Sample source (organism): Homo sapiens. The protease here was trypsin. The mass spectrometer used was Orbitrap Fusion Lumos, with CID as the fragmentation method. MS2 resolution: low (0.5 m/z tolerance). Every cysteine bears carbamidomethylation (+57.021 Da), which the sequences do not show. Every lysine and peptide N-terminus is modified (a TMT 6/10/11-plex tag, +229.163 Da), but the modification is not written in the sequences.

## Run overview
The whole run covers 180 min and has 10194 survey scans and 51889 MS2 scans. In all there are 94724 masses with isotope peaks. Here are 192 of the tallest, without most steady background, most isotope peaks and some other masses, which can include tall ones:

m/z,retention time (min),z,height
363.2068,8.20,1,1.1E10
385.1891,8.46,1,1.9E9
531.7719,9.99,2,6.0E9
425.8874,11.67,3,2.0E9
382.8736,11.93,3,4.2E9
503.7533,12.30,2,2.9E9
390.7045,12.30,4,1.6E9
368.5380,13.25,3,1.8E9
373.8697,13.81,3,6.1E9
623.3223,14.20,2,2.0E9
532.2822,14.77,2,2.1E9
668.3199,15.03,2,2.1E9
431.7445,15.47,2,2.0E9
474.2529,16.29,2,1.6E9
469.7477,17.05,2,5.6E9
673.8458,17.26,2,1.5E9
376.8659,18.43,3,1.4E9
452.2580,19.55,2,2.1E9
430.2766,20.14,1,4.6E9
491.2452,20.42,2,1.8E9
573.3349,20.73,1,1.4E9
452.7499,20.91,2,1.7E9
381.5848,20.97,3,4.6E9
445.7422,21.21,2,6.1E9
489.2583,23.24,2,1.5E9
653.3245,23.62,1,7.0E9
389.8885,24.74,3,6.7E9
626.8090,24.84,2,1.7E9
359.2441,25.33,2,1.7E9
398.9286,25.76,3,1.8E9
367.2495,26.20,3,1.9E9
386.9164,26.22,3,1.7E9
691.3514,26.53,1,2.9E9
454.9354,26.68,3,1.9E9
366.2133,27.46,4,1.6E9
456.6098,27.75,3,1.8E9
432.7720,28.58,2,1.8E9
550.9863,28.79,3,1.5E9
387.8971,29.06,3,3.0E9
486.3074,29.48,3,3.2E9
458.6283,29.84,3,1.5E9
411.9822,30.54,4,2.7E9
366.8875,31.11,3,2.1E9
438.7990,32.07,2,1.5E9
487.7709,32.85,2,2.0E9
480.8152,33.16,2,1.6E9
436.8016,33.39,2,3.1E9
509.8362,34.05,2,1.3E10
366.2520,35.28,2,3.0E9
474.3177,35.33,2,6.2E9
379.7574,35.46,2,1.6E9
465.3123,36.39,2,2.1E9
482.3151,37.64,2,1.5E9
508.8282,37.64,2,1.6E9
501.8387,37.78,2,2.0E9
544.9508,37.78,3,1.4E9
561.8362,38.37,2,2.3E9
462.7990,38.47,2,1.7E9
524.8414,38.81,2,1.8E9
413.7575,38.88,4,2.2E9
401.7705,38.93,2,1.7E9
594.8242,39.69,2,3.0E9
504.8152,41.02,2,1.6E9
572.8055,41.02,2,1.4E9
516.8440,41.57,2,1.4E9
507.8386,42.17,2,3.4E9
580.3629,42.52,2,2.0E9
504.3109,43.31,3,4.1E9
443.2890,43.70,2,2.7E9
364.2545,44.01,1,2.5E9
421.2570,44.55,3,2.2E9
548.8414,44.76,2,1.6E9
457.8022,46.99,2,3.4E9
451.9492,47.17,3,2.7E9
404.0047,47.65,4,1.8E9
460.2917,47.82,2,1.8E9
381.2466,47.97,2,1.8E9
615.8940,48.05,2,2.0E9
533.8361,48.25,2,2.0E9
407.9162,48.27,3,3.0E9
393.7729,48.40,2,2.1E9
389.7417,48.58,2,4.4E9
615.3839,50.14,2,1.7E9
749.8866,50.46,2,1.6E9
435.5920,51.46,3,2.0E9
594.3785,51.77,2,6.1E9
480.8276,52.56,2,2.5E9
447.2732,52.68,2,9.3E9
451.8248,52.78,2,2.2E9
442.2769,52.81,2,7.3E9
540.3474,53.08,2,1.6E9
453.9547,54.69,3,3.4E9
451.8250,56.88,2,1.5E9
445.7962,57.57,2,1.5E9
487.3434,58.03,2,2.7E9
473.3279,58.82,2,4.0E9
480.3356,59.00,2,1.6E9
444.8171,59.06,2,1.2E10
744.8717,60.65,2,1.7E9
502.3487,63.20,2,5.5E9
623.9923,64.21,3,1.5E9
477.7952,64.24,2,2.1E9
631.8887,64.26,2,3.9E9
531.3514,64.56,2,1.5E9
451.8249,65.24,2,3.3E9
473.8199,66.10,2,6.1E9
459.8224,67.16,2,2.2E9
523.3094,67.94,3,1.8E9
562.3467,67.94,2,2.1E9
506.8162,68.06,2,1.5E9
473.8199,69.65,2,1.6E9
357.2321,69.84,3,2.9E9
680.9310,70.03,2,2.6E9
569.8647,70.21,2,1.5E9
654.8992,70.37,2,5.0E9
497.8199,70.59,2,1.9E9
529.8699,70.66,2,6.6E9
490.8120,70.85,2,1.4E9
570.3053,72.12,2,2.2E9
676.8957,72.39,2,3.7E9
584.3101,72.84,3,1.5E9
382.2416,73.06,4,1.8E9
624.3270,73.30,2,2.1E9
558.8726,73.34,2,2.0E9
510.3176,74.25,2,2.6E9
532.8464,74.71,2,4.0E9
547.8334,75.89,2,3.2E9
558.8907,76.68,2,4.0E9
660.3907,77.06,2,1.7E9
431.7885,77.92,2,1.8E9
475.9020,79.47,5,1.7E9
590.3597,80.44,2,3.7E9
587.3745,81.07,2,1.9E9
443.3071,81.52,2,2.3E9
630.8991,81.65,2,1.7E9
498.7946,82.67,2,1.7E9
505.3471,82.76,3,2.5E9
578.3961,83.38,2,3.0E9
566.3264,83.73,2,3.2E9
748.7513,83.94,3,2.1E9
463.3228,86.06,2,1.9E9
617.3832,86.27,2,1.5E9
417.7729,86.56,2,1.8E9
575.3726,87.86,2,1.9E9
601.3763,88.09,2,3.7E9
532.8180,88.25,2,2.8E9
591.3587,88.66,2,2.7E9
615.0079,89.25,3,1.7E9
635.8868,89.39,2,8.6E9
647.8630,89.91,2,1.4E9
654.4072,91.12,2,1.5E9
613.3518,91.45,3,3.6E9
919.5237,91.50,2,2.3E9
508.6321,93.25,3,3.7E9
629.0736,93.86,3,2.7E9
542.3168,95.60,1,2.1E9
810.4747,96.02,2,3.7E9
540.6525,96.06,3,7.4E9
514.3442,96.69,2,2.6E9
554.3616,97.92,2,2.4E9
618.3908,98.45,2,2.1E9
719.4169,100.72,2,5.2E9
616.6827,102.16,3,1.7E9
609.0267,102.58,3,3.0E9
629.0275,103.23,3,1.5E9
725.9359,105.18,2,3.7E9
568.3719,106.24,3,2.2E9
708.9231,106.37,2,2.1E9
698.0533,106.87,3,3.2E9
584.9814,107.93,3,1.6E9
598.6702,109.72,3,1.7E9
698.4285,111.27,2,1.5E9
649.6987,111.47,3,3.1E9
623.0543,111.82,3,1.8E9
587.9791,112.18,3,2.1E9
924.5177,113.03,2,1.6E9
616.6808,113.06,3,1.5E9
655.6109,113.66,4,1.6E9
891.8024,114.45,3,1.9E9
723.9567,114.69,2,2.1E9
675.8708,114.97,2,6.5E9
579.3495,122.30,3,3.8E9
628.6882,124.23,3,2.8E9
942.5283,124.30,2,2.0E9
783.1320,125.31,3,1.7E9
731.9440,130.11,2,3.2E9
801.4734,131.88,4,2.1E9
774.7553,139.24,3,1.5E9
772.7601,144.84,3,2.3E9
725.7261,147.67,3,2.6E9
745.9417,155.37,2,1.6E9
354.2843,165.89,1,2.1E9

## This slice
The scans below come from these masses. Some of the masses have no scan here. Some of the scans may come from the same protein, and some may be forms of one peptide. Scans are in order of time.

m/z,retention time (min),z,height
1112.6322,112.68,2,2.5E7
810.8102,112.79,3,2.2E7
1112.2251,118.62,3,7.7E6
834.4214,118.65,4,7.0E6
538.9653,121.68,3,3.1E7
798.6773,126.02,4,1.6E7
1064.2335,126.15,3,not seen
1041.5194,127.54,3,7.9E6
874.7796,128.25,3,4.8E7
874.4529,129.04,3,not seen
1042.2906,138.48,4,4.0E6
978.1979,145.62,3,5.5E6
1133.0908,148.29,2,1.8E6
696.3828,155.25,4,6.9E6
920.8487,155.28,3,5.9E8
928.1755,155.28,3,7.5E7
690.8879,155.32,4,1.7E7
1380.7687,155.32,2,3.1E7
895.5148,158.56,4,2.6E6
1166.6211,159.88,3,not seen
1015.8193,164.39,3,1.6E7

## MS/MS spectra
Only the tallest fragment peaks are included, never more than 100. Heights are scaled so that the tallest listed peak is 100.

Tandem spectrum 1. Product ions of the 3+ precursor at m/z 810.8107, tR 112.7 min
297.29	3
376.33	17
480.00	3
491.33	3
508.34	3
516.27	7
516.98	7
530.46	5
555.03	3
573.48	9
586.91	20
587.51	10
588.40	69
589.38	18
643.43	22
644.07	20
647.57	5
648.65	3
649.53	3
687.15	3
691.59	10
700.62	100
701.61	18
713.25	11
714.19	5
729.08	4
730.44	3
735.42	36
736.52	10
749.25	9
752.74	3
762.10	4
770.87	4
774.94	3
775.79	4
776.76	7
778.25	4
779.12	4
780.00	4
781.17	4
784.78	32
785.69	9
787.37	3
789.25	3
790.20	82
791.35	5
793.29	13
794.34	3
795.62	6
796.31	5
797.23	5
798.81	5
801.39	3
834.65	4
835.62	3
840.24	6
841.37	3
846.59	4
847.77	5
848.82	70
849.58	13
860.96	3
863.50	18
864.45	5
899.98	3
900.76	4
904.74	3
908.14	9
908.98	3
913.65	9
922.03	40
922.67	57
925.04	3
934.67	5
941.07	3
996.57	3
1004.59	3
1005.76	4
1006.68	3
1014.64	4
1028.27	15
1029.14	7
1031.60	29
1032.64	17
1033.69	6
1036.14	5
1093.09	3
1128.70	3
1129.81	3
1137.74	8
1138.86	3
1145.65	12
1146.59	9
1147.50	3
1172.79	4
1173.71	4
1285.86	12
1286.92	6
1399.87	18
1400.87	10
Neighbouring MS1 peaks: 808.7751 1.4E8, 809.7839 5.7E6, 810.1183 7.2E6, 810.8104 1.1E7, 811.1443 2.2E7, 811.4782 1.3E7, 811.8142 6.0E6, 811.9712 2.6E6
Peak labels: y1 (376.33) | y2 (491.33) | y7^2 (516.27) | y8^2 (573.48) | b6^2 (586.91) | y3 (588.40) | y3 13C (589.38) | b7^2 (643.43) | b8-H2O^2 or y14^3 (691.59) | b8^2 (700.62) | y4 (735.42) | y4 13C (736.52) | b9^2 (749.25) | b10^2 (784.78) | y12^2 (793.29) | b11^2 (848.82) | y5 (863.50) | y5 13C (864.45) | b12^2 (922.03) | y6 (934.67) | b14^2 (1028.27) | y7 (1031.60) | y7 13C (1032.64) | y8 (1145.65) | y8 13C (1146.59) | b6 (1172.79) | b7 (1285.86) | b7 13C (1286.92) | b8 (1399.87) | b8 13C (1400.87)
Top hit: EKEITIINPAQFPDK (confident)

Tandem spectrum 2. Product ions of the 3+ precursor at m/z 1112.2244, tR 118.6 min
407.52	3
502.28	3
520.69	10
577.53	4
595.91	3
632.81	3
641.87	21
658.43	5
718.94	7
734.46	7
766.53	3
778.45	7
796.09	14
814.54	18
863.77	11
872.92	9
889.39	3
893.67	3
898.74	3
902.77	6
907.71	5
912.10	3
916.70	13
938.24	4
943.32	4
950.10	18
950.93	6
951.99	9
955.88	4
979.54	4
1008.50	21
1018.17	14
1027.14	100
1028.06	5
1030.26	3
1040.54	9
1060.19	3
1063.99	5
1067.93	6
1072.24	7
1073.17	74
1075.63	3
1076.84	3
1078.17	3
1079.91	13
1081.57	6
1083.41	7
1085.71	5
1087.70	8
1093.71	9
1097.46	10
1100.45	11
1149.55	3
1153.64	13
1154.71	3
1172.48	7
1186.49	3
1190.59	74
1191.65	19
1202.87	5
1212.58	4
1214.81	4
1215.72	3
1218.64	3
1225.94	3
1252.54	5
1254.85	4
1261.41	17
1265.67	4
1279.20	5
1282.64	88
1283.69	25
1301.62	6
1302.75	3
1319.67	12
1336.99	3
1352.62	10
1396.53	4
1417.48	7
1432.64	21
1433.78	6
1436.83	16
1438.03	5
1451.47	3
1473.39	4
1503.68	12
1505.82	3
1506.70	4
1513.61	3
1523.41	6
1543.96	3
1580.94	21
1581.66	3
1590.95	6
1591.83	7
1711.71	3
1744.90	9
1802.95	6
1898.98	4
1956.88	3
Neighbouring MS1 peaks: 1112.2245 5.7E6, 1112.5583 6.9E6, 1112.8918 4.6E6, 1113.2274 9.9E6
Peak labels: y4 (502.28) | b7^2 (520.69) | b9^2 (641.87) | b11^2 (718.94) | y6 (778.45) | y14^2 or b13^2 (796.09) | b5 (814.54) | y16^2 or b15^2 (872.92) | y7-H2O (889.39) | b16^2 (916.70) | y18^2 (950.10) | b17^2 (951.99) | b18^2 (1008.50) | y20-H2O^2 (1018.17) | y20^2 (1027.14) | b7 (1040.54) | b19^2 (1073.17) | y9 (1093.71) | b8 (1153.64) | b8 13C (1154.71) | y10-H2O (1172.48) | y10 (1190.59) | y10 13C (1191.65) | y23^2 (1212.58) | b22^2 (1214.81) | y24^2 (1261.41) | b9-NH3 (1265.67) | b23^2 (1279.20) | b9 (1282.64) | b9 13C (1283.69) | y11-H2O (1301.62) | y11-H2O 13C (1302.75) | y11 (1319.67) | b24^2 (1352.62) | b25^2 (1417.48) | y12 (1432.64) | y12 13C (1433.78) | b11 (1436.83) | b11 13C (1438.03) | y13 (1503.68) | b27^2 (1523.41) | b28^2 (1580.94) | b15 or y16 (1744.90) | y18 (1898.98)
Top hit: GRELEPELEPGPGPGSALEPGEEFEIVDR (confident)

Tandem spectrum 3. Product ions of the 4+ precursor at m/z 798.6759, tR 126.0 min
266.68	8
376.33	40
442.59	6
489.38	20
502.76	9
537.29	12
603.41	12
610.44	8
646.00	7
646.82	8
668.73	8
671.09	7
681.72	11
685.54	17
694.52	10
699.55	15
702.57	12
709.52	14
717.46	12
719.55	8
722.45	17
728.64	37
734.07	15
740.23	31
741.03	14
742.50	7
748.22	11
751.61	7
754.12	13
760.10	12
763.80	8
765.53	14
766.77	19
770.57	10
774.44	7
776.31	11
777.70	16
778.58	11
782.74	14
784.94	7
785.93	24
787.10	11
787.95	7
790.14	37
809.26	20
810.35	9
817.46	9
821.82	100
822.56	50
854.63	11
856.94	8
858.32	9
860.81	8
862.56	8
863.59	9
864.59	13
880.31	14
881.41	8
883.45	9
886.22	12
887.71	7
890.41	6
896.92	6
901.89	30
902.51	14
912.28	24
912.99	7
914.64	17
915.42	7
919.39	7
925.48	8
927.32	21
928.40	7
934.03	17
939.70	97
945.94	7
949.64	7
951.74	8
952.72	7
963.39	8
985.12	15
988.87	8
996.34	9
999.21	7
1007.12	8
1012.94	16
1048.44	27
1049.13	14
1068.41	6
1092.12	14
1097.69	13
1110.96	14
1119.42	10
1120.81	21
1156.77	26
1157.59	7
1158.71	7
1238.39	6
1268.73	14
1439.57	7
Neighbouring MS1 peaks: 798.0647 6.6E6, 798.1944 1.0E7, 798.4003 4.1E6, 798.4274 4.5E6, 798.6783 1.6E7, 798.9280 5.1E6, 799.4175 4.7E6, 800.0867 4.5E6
Peak labels: y1 (376.33) | y2 (489.38) | y3 (603.41) | b7^2 (610.44) | b8^2 (646.00) | y4 (717.46) | b10^2 (740.23) | b11^2 (821.82) | y12^2 (856.94) | y5-H2O (862.56) | b15^2 (1048.44)
Top hit: SAKPMVFAGMYPLDQSEYNNLK picked at isotope +1 (unlikely) or SAKPMVFAGMYPLDQ(+0.98)SEYNNLK (unlikely)
Either deamidation, or the instrument picked a heavier isotope.

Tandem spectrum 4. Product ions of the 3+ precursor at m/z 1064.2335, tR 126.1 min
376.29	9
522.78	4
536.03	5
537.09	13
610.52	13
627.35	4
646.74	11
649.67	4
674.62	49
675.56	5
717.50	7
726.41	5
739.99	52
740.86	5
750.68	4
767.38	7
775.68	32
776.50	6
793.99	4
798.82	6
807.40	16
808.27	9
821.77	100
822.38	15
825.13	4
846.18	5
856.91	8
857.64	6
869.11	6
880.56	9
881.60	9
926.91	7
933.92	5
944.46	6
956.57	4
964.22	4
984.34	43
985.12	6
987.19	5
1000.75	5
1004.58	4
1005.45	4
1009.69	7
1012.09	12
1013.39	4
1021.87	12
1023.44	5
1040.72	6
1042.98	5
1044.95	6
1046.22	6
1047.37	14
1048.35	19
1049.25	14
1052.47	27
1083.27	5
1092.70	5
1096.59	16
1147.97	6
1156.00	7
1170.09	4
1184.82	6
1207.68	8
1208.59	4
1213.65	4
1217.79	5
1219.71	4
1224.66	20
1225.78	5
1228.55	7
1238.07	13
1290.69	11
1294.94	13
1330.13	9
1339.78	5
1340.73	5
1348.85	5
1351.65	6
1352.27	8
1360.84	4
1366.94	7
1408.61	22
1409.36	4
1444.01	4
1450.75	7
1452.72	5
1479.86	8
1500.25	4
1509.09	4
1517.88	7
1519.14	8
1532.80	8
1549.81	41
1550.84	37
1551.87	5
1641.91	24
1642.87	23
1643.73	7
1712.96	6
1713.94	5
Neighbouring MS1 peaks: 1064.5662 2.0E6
Peak labels: y1 (376.29) | b6^2 (537.09) | b7^2 (610.52) | b9^2 (674.62) | b10^2 (739.99) | y11^2 (775.68) | b11^2 (821.77) | y12^2 (856.91) | y5 (880.56) | b5-NH3 (956.57) | b14^2 (984.34) | y6 (1009.69) | b15^2 (1048.35) | y7 (1096.59) | y8-NH3 (1207.68) | y8-NH3 13C (1208.59) | b7 (1219.71) | y8 (1224.66) | y8 13C (1225.78) | b18^2 (1238.07) | b8 (1290.69) | b19^2 (1294.94) | y9 (1339.78) | y9 13C (1340.73) | b20^2 (1351.65) | b21^2 (1408.61) | y10 (1452.72) | y11 (1549.81) | y11 13C (1550.84) | b11 (1641.91) | b11 13C (1642.87) | y12 (1712.96) | y12 13C (1713.94)
Top hit: SAKPMVFAGMYPLDQSEYNNLK (confident)

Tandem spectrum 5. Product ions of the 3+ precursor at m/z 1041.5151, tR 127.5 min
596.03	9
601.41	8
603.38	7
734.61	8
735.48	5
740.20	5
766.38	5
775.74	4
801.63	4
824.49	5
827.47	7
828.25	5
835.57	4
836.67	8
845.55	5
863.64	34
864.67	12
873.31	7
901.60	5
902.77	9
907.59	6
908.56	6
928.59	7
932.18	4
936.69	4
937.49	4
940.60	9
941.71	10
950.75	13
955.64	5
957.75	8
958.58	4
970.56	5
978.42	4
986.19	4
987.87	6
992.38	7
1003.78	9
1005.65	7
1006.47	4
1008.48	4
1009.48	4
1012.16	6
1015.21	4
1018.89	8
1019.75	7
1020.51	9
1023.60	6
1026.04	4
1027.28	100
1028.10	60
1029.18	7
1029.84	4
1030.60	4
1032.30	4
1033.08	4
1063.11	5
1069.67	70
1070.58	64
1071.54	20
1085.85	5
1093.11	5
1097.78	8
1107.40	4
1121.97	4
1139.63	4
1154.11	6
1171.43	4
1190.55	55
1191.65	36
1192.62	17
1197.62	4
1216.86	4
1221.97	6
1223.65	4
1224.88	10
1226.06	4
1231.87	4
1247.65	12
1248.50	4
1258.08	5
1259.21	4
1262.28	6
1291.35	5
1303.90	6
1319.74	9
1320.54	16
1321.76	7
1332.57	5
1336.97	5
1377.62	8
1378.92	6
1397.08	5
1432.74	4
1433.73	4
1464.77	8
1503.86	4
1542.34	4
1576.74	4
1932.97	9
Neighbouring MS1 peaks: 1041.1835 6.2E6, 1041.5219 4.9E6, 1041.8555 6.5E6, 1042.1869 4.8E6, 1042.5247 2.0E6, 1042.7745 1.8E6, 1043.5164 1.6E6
Peak labels: y10^2 (596.03) | b3 (601.41) | y15^2 (824.49) | b5 (827.47) | y17^2 (901.60) | y7 (907.59) | b6 (940.60) | y20^2 (1027.28) | b7 (1069.67) | y10 (1190.55) | y10 13C (1191.65) | b9 (1223.65) | y11 (1319.74) | b10 (1320.54) | y12 (1432.74) | y12 13C (1433.73) | y13 (1503.86)
Top hit: ELEPELEPGPGPGSALEPGEEFEIVDR picked at isotope +1 (unlikely)

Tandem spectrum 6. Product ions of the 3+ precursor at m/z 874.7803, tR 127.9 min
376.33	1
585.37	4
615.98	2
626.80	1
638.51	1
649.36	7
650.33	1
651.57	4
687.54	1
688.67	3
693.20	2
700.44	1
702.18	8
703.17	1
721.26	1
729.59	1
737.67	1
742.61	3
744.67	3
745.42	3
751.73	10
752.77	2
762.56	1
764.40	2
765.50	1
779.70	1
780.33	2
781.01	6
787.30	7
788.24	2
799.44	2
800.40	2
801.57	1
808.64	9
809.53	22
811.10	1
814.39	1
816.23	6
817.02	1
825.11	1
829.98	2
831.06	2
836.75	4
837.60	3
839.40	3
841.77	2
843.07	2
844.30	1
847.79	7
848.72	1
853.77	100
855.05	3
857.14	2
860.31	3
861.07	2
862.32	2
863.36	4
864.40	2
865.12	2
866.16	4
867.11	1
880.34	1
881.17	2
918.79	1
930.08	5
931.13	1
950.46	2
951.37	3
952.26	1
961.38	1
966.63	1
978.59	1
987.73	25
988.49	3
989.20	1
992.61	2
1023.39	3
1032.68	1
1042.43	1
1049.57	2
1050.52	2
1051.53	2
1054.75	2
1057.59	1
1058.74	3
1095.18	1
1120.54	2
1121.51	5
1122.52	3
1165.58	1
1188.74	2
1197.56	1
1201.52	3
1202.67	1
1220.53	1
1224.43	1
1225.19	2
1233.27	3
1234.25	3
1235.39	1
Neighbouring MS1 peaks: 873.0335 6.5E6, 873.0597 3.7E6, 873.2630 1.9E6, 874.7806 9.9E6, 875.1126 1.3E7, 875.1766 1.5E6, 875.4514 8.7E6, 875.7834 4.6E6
Peak labels: b12^2 (702.18) | b13^2 (751.73) | y8 (951.37) | y8 13C (952.26) | y10 (1121.51) | y10 13C (1122.52)
Top hit: LPLTLAGASYEGVAVN(+0.98)DCIESGR (possible)

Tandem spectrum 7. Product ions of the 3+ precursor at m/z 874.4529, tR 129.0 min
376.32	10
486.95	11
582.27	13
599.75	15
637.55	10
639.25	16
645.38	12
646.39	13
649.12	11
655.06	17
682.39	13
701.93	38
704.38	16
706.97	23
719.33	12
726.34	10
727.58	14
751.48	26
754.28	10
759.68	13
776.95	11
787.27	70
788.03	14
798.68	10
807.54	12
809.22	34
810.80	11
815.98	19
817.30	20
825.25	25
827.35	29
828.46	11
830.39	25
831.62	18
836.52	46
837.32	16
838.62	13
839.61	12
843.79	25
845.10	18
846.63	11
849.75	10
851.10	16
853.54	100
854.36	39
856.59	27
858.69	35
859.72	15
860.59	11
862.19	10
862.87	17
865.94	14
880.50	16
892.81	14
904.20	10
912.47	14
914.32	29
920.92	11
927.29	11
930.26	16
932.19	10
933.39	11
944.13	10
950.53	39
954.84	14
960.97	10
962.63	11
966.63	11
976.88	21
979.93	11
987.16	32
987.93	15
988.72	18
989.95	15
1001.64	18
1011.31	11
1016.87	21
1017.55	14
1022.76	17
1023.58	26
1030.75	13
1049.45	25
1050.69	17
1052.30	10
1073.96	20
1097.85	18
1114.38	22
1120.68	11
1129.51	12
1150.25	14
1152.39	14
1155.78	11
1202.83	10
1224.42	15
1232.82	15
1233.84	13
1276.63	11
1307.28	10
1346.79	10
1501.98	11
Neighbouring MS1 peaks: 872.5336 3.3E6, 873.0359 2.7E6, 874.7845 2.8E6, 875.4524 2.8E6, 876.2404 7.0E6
Peak labels: b12^2 (701.93) | b13^2 (751.48) | b14^2 (787.27) | y7 (836.52) | b6 (838.62) | y17^2 (892.81) | y8 (950.53) | b8 (966.63) | y9 (1049.45) | y10 (1120.68) | b20^2 (1152.39) | b22^2 (1224.42) | y12 (1276.63) | b13 (1501.98)
Top hit: LPLTLAGASYEGVAVNDCIESGR (probable)

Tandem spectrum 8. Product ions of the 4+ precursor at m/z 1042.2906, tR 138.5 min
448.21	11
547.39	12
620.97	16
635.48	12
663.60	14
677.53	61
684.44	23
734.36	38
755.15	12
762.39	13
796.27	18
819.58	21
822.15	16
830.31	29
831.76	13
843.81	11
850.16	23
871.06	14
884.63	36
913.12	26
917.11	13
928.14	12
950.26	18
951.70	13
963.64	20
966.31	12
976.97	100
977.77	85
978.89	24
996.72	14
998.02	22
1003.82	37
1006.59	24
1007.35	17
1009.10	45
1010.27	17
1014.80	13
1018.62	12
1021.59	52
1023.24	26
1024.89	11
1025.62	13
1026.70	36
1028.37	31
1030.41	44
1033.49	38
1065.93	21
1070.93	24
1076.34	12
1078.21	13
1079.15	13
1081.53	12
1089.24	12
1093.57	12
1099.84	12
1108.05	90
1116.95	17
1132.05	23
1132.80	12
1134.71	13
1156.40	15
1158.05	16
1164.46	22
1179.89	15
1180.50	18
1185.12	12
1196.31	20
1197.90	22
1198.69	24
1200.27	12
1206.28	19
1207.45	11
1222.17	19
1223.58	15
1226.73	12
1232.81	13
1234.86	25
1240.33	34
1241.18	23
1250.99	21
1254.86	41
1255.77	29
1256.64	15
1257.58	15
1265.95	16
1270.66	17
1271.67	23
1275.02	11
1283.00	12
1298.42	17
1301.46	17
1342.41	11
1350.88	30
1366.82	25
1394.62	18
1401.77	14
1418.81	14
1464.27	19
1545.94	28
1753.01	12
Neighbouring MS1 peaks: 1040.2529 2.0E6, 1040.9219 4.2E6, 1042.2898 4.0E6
Peak labels: y4 (448.21) | y5 (547.39) | b7^2 (620.97) | b8^2 (677.53) | y6 (684.44) | b9^2 (734.36) | b10^2 (762.39) | b12^2 (884.63) | b13^2 (913.12) | b14^2 (976.97) | y18^2 (1009.10) | b15^2 (1025.62) | y9 (1028.37) | y10 (1156.40) | y22^2 (1200.27) | b30^3 (1240.33) | b19^2 (1254.86) | y11 (1270.66) | y25^2 (1350.88)
Top hit: DLKPTNILLGDEGQPVLMDLGSMNQACIHVEGSR (confident)

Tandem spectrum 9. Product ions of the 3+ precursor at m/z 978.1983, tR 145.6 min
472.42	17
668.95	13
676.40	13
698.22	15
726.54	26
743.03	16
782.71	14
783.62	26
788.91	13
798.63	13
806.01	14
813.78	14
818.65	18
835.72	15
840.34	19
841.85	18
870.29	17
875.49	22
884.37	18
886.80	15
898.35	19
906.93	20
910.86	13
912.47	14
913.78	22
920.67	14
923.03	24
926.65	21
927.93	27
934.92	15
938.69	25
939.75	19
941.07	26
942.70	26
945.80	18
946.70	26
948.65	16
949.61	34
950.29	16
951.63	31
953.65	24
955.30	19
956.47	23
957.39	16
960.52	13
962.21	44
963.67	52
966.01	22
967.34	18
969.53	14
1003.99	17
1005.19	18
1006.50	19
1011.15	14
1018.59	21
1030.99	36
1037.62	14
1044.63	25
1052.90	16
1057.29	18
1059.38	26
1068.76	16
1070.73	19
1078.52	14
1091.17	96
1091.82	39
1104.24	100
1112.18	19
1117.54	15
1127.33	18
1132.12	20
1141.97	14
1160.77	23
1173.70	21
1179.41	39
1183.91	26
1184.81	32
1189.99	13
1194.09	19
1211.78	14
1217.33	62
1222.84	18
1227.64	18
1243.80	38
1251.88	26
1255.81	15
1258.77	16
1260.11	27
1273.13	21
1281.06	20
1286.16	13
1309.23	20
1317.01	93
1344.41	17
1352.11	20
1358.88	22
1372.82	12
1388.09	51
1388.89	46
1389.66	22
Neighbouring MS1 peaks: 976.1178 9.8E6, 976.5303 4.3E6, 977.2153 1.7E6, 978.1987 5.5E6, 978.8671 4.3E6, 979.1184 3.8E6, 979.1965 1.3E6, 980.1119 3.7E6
Peak labels: a3 (472.42) | b5 (726.54) | b6 (783.62) | y8 (798.63) | y9 (926.65) | b8 (1044.63) | y21^2 (1104.24) | y22^2 (1160.77) | y23^2 (1217.33) | y25^2 (1317.01)
Top hit: AAQLIGTCSQNVAAIQEQVLGLGALR with a sodium ion in place of a proton (+21.982 Da) (unlocalised) (possible)

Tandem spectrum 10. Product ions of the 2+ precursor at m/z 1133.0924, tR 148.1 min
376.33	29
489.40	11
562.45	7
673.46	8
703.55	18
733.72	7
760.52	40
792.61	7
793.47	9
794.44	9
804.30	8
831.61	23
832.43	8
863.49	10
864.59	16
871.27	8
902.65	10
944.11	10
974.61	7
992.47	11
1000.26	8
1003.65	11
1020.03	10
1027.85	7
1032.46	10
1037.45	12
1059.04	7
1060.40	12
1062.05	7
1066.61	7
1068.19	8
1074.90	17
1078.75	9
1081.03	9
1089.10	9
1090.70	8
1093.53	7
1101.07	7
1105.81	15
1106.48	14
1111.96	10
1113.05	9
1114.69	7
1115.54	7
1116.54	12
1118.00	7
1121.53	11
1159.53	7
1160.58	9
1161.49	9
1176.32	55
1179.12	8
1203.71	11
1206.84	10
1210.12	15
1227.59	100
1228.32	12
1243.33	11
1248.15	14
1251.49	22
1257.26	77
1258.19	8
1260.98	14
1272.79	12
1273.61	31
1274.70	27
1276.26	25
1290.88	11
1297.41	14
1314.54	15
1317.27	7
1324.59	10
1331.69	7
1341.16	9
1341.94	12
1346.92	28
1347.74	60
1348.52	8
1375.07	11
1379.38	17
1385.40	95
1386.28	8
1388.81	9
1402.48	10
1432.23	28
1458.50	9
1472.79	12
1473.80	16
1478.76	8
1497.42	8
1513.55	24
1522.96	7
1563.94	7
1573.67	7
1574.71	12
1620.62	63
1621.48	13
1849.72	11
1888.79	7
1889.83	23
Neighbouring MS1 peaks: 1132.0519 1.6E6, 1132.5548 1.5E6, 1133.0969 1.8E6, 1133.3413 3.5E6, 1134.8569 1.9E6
Peak labels: y1 (376.33) | y3 (562.45) | b5 (992.47) | y9-NH3 (1159.53) | y9 (1176.32) | y10 (1273.61) | y10 13C (1274.70) | y14 (1849.72) | b14 (1889.83)
Top hit: WM(+15.99)EWNPGFPLSIDAK (possible)

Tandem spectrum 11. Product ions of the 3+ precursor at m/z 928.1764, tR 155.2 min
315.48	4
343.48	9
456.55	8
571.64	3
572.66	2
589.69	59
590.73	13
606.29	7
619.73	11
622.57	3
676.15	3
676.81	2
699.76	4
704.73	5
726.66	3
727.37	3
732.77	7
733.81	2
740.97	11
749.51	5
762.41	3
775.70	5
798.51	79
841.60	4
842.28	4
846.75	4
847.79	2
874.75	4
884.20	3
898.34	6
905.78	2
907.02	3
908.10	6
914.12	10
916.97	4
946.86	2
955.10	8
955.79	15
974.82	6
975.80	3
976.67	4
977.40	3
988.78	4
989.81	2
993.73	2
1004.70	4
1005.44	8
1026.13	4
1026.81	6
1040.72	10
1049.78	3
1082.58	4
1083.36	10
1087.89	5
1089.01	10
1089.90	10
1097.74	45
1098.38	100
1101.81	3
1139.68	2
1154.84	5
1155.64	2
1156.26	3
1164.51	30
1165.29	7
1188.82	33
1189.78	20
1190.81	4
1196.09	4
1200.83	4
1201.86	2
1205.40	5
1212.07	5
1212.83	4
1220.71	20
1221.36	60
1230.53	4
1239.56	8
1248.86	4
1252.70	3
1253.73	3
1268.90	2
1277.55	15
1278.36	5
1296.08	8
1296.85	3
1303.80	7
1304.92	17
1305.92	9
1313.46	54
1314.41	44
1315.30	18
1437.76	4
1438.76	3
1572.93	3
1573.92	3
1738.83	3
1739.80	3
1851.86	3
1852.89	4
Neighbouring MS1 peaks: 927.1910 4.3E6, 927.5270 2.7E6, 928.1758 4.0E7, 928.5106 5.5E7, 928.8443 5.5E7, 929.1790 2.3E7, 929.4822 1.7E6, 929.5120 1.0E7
Peak labels: a1 (315.48) | b1 (343.48) | b2 (456.55) | y5-H2O (571.64) | y5 (589.69) | y5 13C (590.73) | b3 (619.73) | b4 (732.77) | b4 13C (733.81) | y7 (775.70) | b5 (846.75) | b5 13C (847.79) | y8 (874.75) | b13^2 (898.34) | b6 (974.82) | b6 13C (975.80) | y9 (988.78) | y9 13C (989.81) | b7 (1087.89) | b17-H2O^2 (1089.01) | b17^2 (1097.74) | y10 (1101.81) | y20^2 (1164.51) | y11 (1188.82) | y11 13C (1189.78) | b8 (1200.83) | b8 13C (1201.86) | y21^2 (1220.71) | b21^2 (1304.92)
Top hit: IIYLNQLLQEDSLNVADLTSLR plus a sodium ion in place of a proton (+21.982 Da), site not determined (probable)

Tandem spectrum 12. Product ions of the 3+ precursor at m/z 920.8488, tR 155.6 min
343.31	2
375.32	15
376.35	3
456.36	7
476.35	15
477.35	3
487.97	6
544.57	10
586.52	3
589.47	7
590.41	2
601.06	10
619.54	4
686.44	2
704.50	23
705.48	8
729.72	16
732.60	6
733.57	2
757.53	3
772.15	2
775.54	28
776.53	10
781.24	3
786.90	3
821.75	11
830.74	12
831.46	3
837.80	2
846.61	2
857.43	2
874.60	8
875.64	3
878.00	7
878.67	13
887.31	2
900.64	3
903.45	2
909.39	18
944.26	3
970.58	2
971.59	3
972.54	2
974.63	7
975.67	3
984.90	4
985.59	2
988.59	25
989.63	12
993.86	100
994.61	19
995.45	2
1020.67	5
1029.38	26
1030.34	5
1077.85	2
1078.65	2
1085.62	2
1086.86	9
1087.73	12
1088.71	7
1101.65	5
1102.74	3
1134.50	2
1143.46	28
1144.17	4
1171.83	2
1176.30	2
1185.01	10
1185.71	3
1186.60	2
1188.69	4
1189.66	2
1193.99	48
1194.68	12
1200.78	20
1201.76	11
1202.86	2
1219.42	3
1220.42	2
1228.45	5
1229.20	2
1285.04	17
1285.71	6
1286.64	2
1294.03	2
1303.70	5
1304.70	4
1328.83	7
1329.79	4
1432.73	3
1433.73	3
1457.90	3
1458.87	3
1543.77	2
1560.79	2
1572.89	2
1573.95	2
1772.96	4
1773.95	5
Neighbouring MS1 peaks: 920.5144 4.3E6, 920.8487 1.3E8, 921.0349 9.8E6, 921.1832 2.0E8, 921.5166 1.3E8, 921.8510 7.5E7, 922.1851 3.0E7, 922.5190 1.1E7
Relative to scan 11, the neutral mass is about 21.98 Da lighter. Shared peaks include that scan's b7, b8, y5, y7, y8, y9, y10 and y11. Shifted by that mass, divided by the ion's charge: scan 11's b17^2 to 1086.86.
Peak labels: b1 (343.31) | y3 (375.32) | y3 13C (376.35) | b2 (456.36) | y4 (476.35) | y4 13C (477.35) | b7^2 (544.57) | y5 (589.47) | y5 13C (590.41) | b8^2 (601.06) | b3 (619.54) | y6 (704.50) | y6 13C (705.48) | b10^2 (729.72) | b4 (732.60) | b4 13C (733.57) | y7-H2O (757.53) | y7 (775.54) | y7 13C (776.53) | b12-H2O^2 (821.75) | b12^2 (830.74) | b5 (846.61) | y8 (874.60) | y8 13C (875.64) | b14^2 (944.26) | y9-H2O (970.58) | y9-NH3 (971.59) | b6 (974.63) | b6 13C (975.67) | y9 (988.59) | y9 13C (989.63) | b15^2 (993.86) | b16^2 (1029.38) | b17^2 (1086.86) | b7 (1087.73) | b7 13C (1088.71) | y10 (1101.65) | y10 13C (1102.74) | b18^2 (1143.46) | b19-H2O^2 (1185.01) | y11 (1188.69) | y11 13C (1189.66) | b19^2 (1193.99) | b8 (1200.78) | b8 13C (1201.76) | b21-H2O^2 (1285.04) | y12-H2O (1285.71) | y12-H2O 13C (1286.64) | y12 (1303.70) | y12 13C (1304.70) | b9 (1328.83) | b9 13C (1329.79) | y13 (1432.73) | y13 13C (1433.73) | b10 (1457.90) | b10 13C (1458.87) | y14 (1560.79) | b11 (1572.89) | b11 13C (1573.95) | b13 (1772.96) | b13 13C (1773.95)
Top hit: IIYLNQLLQEDSLNVADLTSLR (confident)

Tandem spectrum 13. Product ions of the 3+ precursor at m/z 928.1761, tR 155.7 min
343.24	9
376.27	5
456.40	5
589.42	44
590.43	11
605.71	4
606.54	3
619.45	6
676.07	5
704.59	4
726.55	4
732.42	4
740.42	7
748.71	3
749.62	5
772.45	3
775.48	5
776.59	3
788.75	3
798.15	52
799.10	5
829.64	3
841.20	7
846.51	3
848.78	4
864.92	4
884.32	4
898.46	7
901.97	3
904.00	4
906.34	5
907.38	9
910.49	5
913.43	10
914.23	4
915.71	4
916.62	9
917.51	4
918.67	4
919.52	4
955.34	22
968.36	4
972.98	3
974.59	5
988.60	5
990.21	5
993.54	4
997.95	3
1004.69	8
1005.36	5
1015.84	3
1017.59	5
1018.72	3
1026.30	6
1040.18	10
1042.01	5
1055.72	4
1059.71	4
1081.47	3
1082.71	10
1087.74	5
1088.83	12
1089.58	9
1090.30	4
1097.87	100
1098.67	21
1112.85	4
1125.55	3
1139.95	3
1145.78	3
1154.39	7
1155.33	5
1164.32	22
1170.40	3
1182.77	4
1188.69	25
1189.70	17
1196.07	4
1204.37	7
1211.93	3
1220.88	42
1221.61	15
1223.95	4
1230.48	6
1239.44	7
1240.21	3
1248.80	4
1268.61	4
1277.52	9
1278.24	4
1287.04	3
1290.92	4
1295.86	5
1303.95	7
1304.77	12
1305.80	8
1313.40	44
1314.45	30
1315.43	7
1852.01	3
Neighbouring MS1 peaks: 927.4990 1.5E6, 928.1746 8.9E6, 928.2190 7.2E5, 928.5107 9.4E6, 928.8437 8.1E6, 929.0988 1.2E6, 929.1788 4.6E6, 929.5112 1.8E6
The same precursor as scan 11. A modification may sit on another residue here, which would move the fragments between the two sites. Shared peaks include that scan's b17^2, b21^2, y5, y7, y9, y11, y20^2 and y21^2.
Peak labels: b1 (343.24) | b2 (456.40) | y5 (589.42) | y5 13C (590.43) | b3 (619.45) | b4 (732.42) | y7 (775.48) | b11^2 (798.15) | b5 (846.51) | b14^2 (955.34) | b6 (974.59) | y9 (988.60) | b15^2 (1004.69) | b16^2 (1040.18) | y19^2 (1082.71) | b7 (1087.74) | b17-H2O^2 (1088.83) | b17^2 (1097.87) | y20^2 (1164.32) | b8-H2O (1182.77) | y11 (1188.69) | y11 13C (1189.70) | y21^2 (1220.88) | b21^2 (1304.77)
Top hit: IIYLNQLLQEDSLNVADLTSLR with a sodium ion in place of a proton (+21.982 Da) (unlocalised) (probable)

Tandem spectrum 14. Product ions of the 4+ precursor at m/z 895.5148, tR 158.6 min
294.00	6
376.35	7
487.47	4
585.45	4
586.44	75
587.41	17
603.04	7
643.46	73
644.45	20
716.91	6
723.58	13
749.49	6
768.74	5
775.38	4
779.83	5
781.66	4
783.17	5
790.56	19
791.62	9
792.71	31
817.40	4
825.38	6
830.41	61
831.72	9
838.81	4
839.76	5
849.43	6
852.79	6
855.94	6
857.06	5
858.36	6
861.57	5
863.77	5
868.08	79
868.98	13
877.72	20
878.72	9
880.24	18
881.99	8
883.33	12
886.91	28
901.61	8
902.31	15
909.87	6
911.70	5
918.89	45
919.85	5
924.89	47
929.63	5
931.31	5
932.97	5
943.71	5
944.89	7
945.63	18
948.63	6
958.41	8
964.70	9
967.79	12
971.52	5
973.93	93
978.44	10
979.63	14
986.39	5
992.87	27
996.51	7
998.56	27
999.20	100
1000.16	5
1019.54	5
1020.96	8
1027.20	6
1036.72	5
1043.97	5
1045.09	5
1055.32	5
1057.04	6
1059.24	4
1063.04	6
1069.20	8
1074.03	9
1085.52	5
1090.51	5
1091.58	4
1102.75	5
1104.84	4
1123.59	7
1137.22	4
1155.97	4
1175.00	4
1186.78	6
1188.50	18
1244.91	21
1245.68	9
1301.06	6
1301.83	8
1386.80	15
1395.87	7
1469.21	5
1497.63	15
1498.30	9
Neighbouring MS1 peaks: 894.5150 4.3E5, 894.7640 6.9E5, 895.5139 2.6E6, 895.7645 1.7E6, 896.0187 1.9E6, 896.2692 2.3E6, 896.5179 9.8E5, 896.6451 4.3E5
Peak labels: y1 (376.35) | b3-H2O (585.45) | y3 (586.44) | y3 13C (587.41) | y4 (643.46) | y4 13C (644.45) | y5 (790.56) | y5 13C (791.62) | y17^3 (792.71) | b6 or b18^3 (830.41) | b13^2 (831.72) | y6 (877.72) | y6 13C (878.72) | y22^3 (973.93) | y23^3 (992.87) | y17^2 or b17^2 (1188.50) | b18^2 (1244.91) | b23^2 (1497.63)
Top hit: LFIGGLPNYLNDDQVKELLTSFGPLK (confident)

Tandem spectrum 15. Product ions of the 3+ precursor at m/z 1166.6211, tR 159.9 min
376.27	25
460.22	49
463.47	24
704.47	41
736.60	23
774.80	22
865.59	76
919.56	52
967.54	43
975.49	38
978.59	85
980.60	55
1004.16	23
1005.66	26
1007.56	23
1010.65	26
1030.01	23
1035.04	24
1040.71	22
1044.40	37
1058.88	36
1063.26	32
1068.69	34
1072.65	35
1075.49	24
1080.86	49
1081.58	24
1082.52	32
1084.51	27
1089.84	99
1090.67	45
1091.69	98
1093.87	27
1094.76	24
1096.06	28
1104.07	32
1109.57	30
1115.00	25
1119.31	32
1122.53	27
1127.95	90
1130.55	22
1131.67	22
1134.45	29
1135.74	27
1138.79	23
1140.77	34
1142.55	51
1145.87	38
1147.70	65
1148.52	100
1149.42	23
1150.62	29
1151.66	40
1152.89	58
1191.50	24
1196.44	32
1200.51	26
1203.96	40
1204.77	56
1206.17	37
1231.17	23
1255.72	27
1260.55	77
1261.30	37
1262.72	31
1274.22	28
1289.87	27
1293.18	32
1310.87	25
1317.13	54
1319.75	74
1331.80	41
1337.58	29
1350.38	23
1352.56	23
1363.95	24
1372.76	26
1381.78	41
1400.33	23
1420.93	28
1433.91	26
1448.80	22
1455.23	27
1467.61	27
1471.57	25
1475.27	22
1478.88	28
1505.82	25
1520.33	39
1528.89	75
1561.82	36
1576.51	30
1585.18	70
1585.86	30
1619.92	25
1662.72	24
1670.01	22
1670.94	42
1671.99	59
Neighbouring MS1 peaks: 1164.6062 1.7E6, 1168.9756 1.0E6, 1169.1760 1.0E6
Peak labels: y1 (376.27) | b4 (736.60) | b5 (865.59) | y3 (919.56) | y12^2 (967.54) | b15^2 (975.49) | b6 (978.59) | b7 (1091.69) | b17^2 (1104.07) | y15^2 (1147.70) | y16^2 (1203.96) | b8 (1204.77) | y17^2 (1260.55) | y18^2 (1317.13) | b9 (1319.75) | y19-H2O^2 (1372.76) | y19^2 (1381.78) | y7 (1420.93) | b10 (1433.91) | y20^2 (1455.23) | y21^2 (1528.89) | b22^2 (1561.82) | y22-H2O^2 (1576.51) | y22^2 (1585.18) | y9 (1619.92)
Top hit: VIFFELILDNMGEQAQEQEDWKK (confident)

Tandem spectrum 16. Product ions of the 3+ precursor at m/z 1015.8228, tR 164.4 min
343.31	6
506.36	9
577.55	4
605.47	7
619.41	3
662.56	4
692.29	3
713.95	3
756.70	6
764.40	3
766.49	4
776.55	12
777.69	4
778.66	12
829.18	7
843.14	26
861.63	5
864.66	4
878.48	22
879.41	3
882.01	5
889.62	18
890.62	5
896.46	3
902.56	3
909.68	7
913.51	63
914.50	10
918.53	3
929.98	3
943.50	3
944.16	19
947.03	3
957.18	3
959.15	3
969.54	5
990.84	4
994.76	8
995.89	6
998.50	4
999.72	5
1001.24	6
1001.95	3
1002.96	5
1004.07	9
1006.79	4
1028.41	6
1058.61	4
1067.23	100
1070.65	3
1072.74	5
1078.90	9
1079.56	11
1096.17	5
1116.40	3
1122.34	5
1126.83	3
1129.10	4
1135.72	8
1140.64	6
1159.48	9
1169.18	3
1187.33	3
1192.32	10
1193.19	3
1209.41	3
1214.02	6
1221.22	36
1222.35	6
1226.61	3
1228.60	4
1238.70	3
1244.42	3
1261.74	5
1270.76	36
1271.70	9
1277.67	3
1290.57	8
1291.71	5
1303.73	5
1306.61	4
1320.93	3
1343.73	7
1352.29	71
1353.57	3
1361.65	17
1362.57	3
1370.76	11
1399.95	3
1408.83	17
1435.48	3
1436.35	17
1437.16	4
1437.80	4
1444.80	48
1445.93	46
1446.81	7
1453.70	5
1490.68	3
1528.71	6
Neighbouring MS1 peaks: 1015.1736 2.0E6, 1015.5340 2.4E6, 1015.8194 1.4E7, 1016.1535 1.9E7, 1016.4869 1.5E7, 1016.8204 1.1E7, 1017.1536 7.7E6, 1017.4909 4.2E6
Peak labels: b1 (343.31) | b2 (506.36) | a3 (577.55) | b3 (605.47) | y5 (619.41) | b4 (662.56) | y6 (766.49) | b5 (776.55) | b5 13C (777.69) | b12^2 (778.66) | b13^2 (843.14) | b14^2 (878.48) | b6 (889.62) | b6 13C (890.62) | y7-NH3 (896.46) | y7 (913.51) | y7 13C (914.50) | b15^2 (944.16) | b17^2 (1067.23) | y18^2 (1078.90) | y19^2 (1135.72) | b18^2 (1140.64) | y9 (1159.48) | y21^2 (1221.22) | y22^2 (1270.76) | y10 (1290.57) | y10 13C (1291.71) | b10 (1303.73) | y23^2 (1352.29) | y11 (1361.65) | y11 13C (1362.57) | b22^2 (1370.76) | b23^2 (1436.35) | y12 (1490.68)
Top hit: LYVGNIPFGITEEAMMDFFNAQMR plus a sodium ion in place of a proton (+21.982 Da), site not determined (probable)

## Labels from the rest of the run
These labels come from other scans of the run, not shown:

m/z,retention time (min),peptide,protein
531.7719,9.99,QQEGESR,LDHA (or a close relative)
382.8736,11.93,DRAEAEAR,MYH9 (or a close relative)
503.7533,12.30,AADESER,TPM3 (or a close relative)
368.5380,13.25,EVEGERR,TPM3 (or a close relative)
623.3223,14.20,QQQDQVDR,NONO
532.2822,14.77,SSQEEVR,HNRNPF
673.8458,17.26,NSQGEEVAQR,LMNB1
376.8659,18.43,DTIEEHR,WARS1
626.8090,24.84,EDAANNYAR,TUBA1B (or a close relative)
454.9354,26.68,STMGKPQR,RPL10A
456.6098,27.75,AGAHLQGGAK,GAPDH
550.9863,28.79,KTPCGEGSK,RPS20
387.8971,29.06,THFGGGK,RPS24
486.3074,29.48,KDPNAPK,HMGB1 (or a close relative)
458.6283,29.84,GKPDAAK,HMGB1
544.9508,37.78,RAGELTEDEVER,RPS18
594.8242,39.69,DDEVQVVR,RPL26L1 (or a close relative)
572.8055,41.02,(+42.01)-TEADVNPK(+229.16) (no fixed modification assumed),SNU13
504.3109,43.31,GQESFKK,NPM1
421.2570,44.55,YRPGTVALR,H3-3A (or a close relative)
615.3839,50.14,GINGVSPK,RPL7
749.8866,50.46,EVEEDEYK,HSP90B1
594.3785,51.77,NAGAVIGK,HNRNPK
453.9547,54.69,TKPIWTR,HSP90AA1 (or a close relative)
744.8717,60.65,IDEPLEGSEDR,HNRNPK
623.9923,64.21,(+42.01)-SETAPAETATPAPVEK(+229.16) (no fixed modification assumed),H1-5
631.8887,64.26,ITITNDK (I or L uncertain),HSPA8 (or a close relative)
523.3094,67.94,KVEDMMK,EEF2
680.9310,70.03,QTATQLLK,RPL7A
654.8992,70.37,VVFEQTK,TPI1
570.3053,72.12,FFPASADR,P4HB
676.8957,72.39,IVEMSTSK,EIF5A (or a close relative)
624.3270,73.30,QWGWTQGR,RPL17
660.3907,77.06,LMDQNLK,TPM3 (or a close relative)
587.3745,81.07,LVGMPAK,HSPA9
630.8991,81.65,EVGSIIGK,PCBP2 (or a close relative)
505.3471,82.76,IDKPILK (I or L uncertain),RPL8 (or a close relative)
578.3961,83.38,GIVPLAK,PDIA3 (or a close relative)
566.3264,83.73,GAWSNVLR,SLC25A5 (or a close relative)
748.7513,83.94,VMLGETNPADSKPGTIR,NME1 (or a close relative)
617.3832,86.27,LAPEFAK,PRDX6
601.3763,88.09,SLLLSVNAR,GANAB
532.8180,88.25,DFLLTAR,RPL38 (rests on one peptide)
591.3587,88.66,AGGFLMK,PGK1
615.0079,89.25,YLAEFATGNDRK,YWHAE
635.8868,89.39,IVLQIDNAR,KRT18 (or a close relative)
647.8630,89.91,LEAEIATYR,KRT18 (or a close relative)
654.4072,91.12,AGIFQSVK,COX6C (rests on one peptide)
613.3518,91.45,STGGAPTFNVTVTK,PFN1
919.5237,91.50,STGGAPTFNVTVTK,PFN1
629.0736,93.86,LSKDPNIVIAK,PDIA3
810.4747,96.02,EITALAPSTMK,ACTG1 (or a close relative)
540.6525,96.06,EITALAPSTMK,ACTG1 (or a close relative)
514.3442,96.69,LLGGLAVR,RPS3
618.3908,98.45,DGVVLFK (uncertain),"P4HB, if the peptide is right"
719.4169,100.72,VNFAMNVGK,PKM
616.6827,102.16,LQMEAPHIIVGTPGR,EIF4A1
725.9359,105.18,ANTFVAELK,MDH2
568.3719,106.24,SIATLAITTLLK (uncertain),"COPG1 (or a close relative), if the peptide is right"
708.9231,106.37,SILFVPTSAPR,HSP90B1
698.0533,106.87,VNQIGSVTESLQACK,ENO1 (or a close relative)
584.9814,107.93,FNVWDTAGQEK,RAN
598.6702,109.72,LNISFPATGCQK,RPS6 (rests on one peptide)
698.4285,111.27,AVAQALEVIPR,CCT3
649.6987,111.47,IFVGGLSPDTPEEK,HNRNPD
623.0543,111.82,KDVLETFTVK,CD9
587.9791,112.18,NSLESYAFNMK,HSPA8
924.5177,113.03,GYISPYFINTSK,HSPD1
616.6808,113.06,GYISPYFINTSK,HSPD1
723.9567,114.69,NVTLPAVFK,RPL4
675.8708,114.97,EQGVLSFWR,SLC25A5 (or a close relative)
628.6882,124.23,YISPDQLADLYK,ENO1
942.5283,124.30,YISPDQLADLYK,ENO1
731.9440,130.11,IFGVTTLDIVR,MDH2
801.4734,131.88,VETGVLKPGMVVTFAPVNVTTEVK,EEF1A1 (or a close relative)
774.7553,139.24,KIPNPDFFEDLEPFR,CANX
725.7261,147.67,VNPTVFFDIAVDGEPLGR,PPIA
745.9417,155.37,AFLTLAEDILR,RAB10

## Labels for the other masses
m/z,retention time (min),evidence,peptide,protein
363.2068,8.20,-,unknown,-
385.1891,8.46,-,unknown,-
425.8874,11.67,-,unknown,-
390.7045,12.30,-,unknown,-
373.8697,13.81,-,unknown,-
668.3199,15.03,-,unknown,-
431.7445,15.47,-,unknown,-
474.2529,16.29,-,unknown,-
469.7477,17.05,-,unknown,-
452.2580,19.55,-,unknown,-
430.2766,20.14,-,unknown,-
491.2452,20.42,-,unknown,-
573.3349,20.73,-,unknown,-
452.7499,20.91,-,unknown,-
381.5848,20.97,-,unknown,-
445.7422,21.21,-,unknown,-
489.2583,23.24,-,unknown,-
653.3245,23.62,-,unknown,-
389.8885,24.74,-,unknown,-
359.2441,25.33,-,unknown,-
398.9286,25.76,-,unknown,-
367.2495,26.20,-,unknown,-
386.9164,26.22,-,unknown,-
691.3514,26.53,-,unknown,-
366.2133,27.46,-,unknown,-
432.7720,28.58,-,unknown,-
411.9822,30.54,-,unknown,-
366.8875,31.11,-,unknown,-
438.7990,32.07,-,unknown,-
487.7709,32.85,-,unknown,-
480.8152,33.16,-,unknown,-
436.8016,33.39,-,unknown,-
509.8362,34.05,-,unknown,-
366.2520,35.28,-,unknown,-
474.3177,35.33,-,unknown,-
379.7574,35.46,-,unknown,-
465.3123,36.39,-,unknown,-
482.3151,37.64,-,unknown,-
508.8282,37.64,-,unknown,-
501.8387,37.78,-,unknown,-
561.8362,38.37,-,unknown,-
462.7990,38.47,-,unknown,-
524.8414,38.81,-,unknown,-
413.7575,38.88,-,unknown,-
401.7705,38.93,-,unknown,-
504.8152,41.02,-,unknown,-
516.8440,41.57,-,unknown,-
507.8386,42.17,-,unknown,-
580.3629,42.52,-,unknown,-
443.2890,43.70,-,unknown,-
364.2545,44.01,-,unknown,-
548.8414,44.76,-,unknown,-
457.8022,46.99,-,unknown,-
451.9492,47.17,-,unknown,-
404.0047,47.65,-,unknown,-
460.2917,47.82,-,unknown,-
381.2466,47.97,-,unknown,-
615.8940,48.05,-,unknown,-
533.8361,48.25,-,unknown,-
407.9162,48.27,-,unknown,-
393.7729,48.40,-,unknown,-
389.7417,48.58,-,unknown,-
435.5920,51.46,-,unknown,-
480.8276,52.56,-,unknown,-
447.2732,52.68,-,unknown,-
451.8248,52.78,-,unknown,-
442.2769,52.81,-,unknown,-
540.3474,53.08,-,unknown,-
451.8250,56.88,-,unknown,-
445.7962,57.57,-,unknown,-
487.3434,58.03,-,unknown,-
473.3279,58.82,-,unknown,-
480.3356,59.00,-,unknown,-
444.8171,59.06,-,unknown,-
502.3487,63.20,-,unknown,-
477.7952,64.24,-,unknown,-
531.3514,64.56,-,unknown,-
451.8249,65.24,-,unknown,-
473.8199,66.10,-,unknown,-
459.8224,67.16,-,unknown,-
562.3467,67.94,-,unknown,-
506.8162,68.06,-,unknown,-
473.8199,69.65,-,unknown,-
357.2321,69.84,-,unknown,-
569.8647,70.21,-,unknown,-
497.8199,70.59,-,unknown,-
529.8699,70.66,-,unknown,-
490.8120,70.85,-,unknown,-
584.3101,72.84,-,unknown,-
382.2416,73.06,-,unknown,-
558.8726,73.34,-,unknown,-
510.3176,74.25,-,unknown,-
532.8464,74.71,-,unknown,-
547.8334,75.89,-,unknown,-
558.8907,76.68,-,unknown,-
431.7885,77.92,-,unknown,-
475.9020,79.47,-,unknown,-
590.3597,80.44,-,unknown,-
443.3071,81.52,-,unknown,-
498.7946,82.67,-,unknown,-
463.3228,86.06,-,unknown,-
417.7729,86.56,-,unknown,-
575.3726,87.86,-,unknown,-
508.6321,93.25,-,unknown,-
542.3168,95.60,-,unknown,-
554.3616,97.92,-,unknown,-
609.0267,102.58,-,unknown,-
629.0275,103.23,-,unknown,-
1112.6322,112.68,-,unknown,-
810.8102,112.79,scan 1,EKEITIINPAQFPDK,GUF1
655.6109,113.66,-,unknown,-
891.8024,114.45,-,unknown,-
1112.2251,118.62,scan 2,GRELEPELEPGPGPGSALEPGEEFEIVDR,RUFY1
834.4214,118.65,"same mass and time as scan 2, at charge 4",GRELEPELEPGPGPGSALEPGEEFEIVDR,RUFY1
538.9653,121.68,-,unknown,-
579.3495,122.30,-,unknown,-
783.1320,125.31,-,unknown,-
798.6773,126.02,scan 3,SAKPMVFAGMYPLDQSEYNNLK picked at isotope +1 (only a guess),"GUF1, if the peptide is right"
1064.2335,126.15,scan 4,SAKPMVFAGMYPLDQSEYNNLK,GUF1
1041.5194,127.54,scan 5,ELEPELEPGPGPGSALEPGEEFEIVDR picked at isotope +1 (only a guess),"RUFY1, if the peptide is right"
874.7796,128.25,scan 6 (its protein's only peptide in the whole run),LPLTLAGASYEGVAVN(+0.98)DCIESGR (uncertain),"PPOX, if the peptide is right (rests on one peptide)"
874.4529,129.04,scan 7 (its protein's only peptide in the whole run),LPLTLAGASYEGVAVNDCIESGR,PPOX (rests on one peptide)
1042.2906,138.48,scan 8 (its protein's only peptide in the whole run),DLKPTNILLGDEGQPVLMDLGSMNQACIHVEGSR,STK16 (rests on one peptide)
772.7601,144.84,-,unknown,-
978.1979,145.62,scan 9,AAQLIGTCSQNVAAIQEQVLGLGALR + a sodium ion in place of a proton (+21.982 Da) (site open) (only a guess),"HSPBP1, if the peptide is right"
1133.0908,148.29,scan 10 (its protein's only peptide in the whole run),WM(+15.99)EWNPGFPLSIDAK (uncertain),"ALOX5, if the peptide is right (rests on one peptide)"
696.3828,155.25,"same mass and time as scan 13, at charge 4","IIYLNQLLQEDSLNVADLTSLR plus a sodium ion in place of a proton (+21.982 Da), site not determined",PSME2
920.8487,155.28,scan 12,IIYLNQLLQEDSLNVADLTSLR,PSME2
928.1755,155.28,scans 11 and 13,IIYLNQLLQEDSLNVADLTSLR with a sodium ion in place of a proton (+21.982 Da); the site is not settled,PSME2
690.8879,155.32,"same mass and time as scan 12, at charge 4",IIYLNQLLQEDSLNVADLTSLR,PSME2
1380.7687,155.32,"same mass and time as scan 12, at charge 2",IIYLNQLLQEDSLNVADLTSLR,PSME2
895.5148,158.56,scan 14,LFIGGLPNYLNDDQVKELLTSFGPLK,U2AF2
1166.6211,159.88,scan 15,VIFFELILDNMGEQAQEQEDWKK,TMED5
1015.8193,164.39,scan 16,"LYVGNIPFGITEEAMMDFFNAQMR and a sodium ion in place of a proton (+21.982 Da), position not fixed by the fragments",U2AF2
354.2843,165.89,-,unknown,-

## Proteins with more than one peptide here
- Scans 1 and 4: 2 peptides of Translation factor GUF1, mitochondrial (GUF1, Q8N442). These scans cover residues 352-373 and 449-463 of its 669 residues. Scan 3 may belong here too.
- Scans 14 and 16: 2 peptides of Splicing factor U2AF 65 kDa subunit (U2AF2, P26368). These scans cover residues 151-174 and 261-286 of its 475 residues.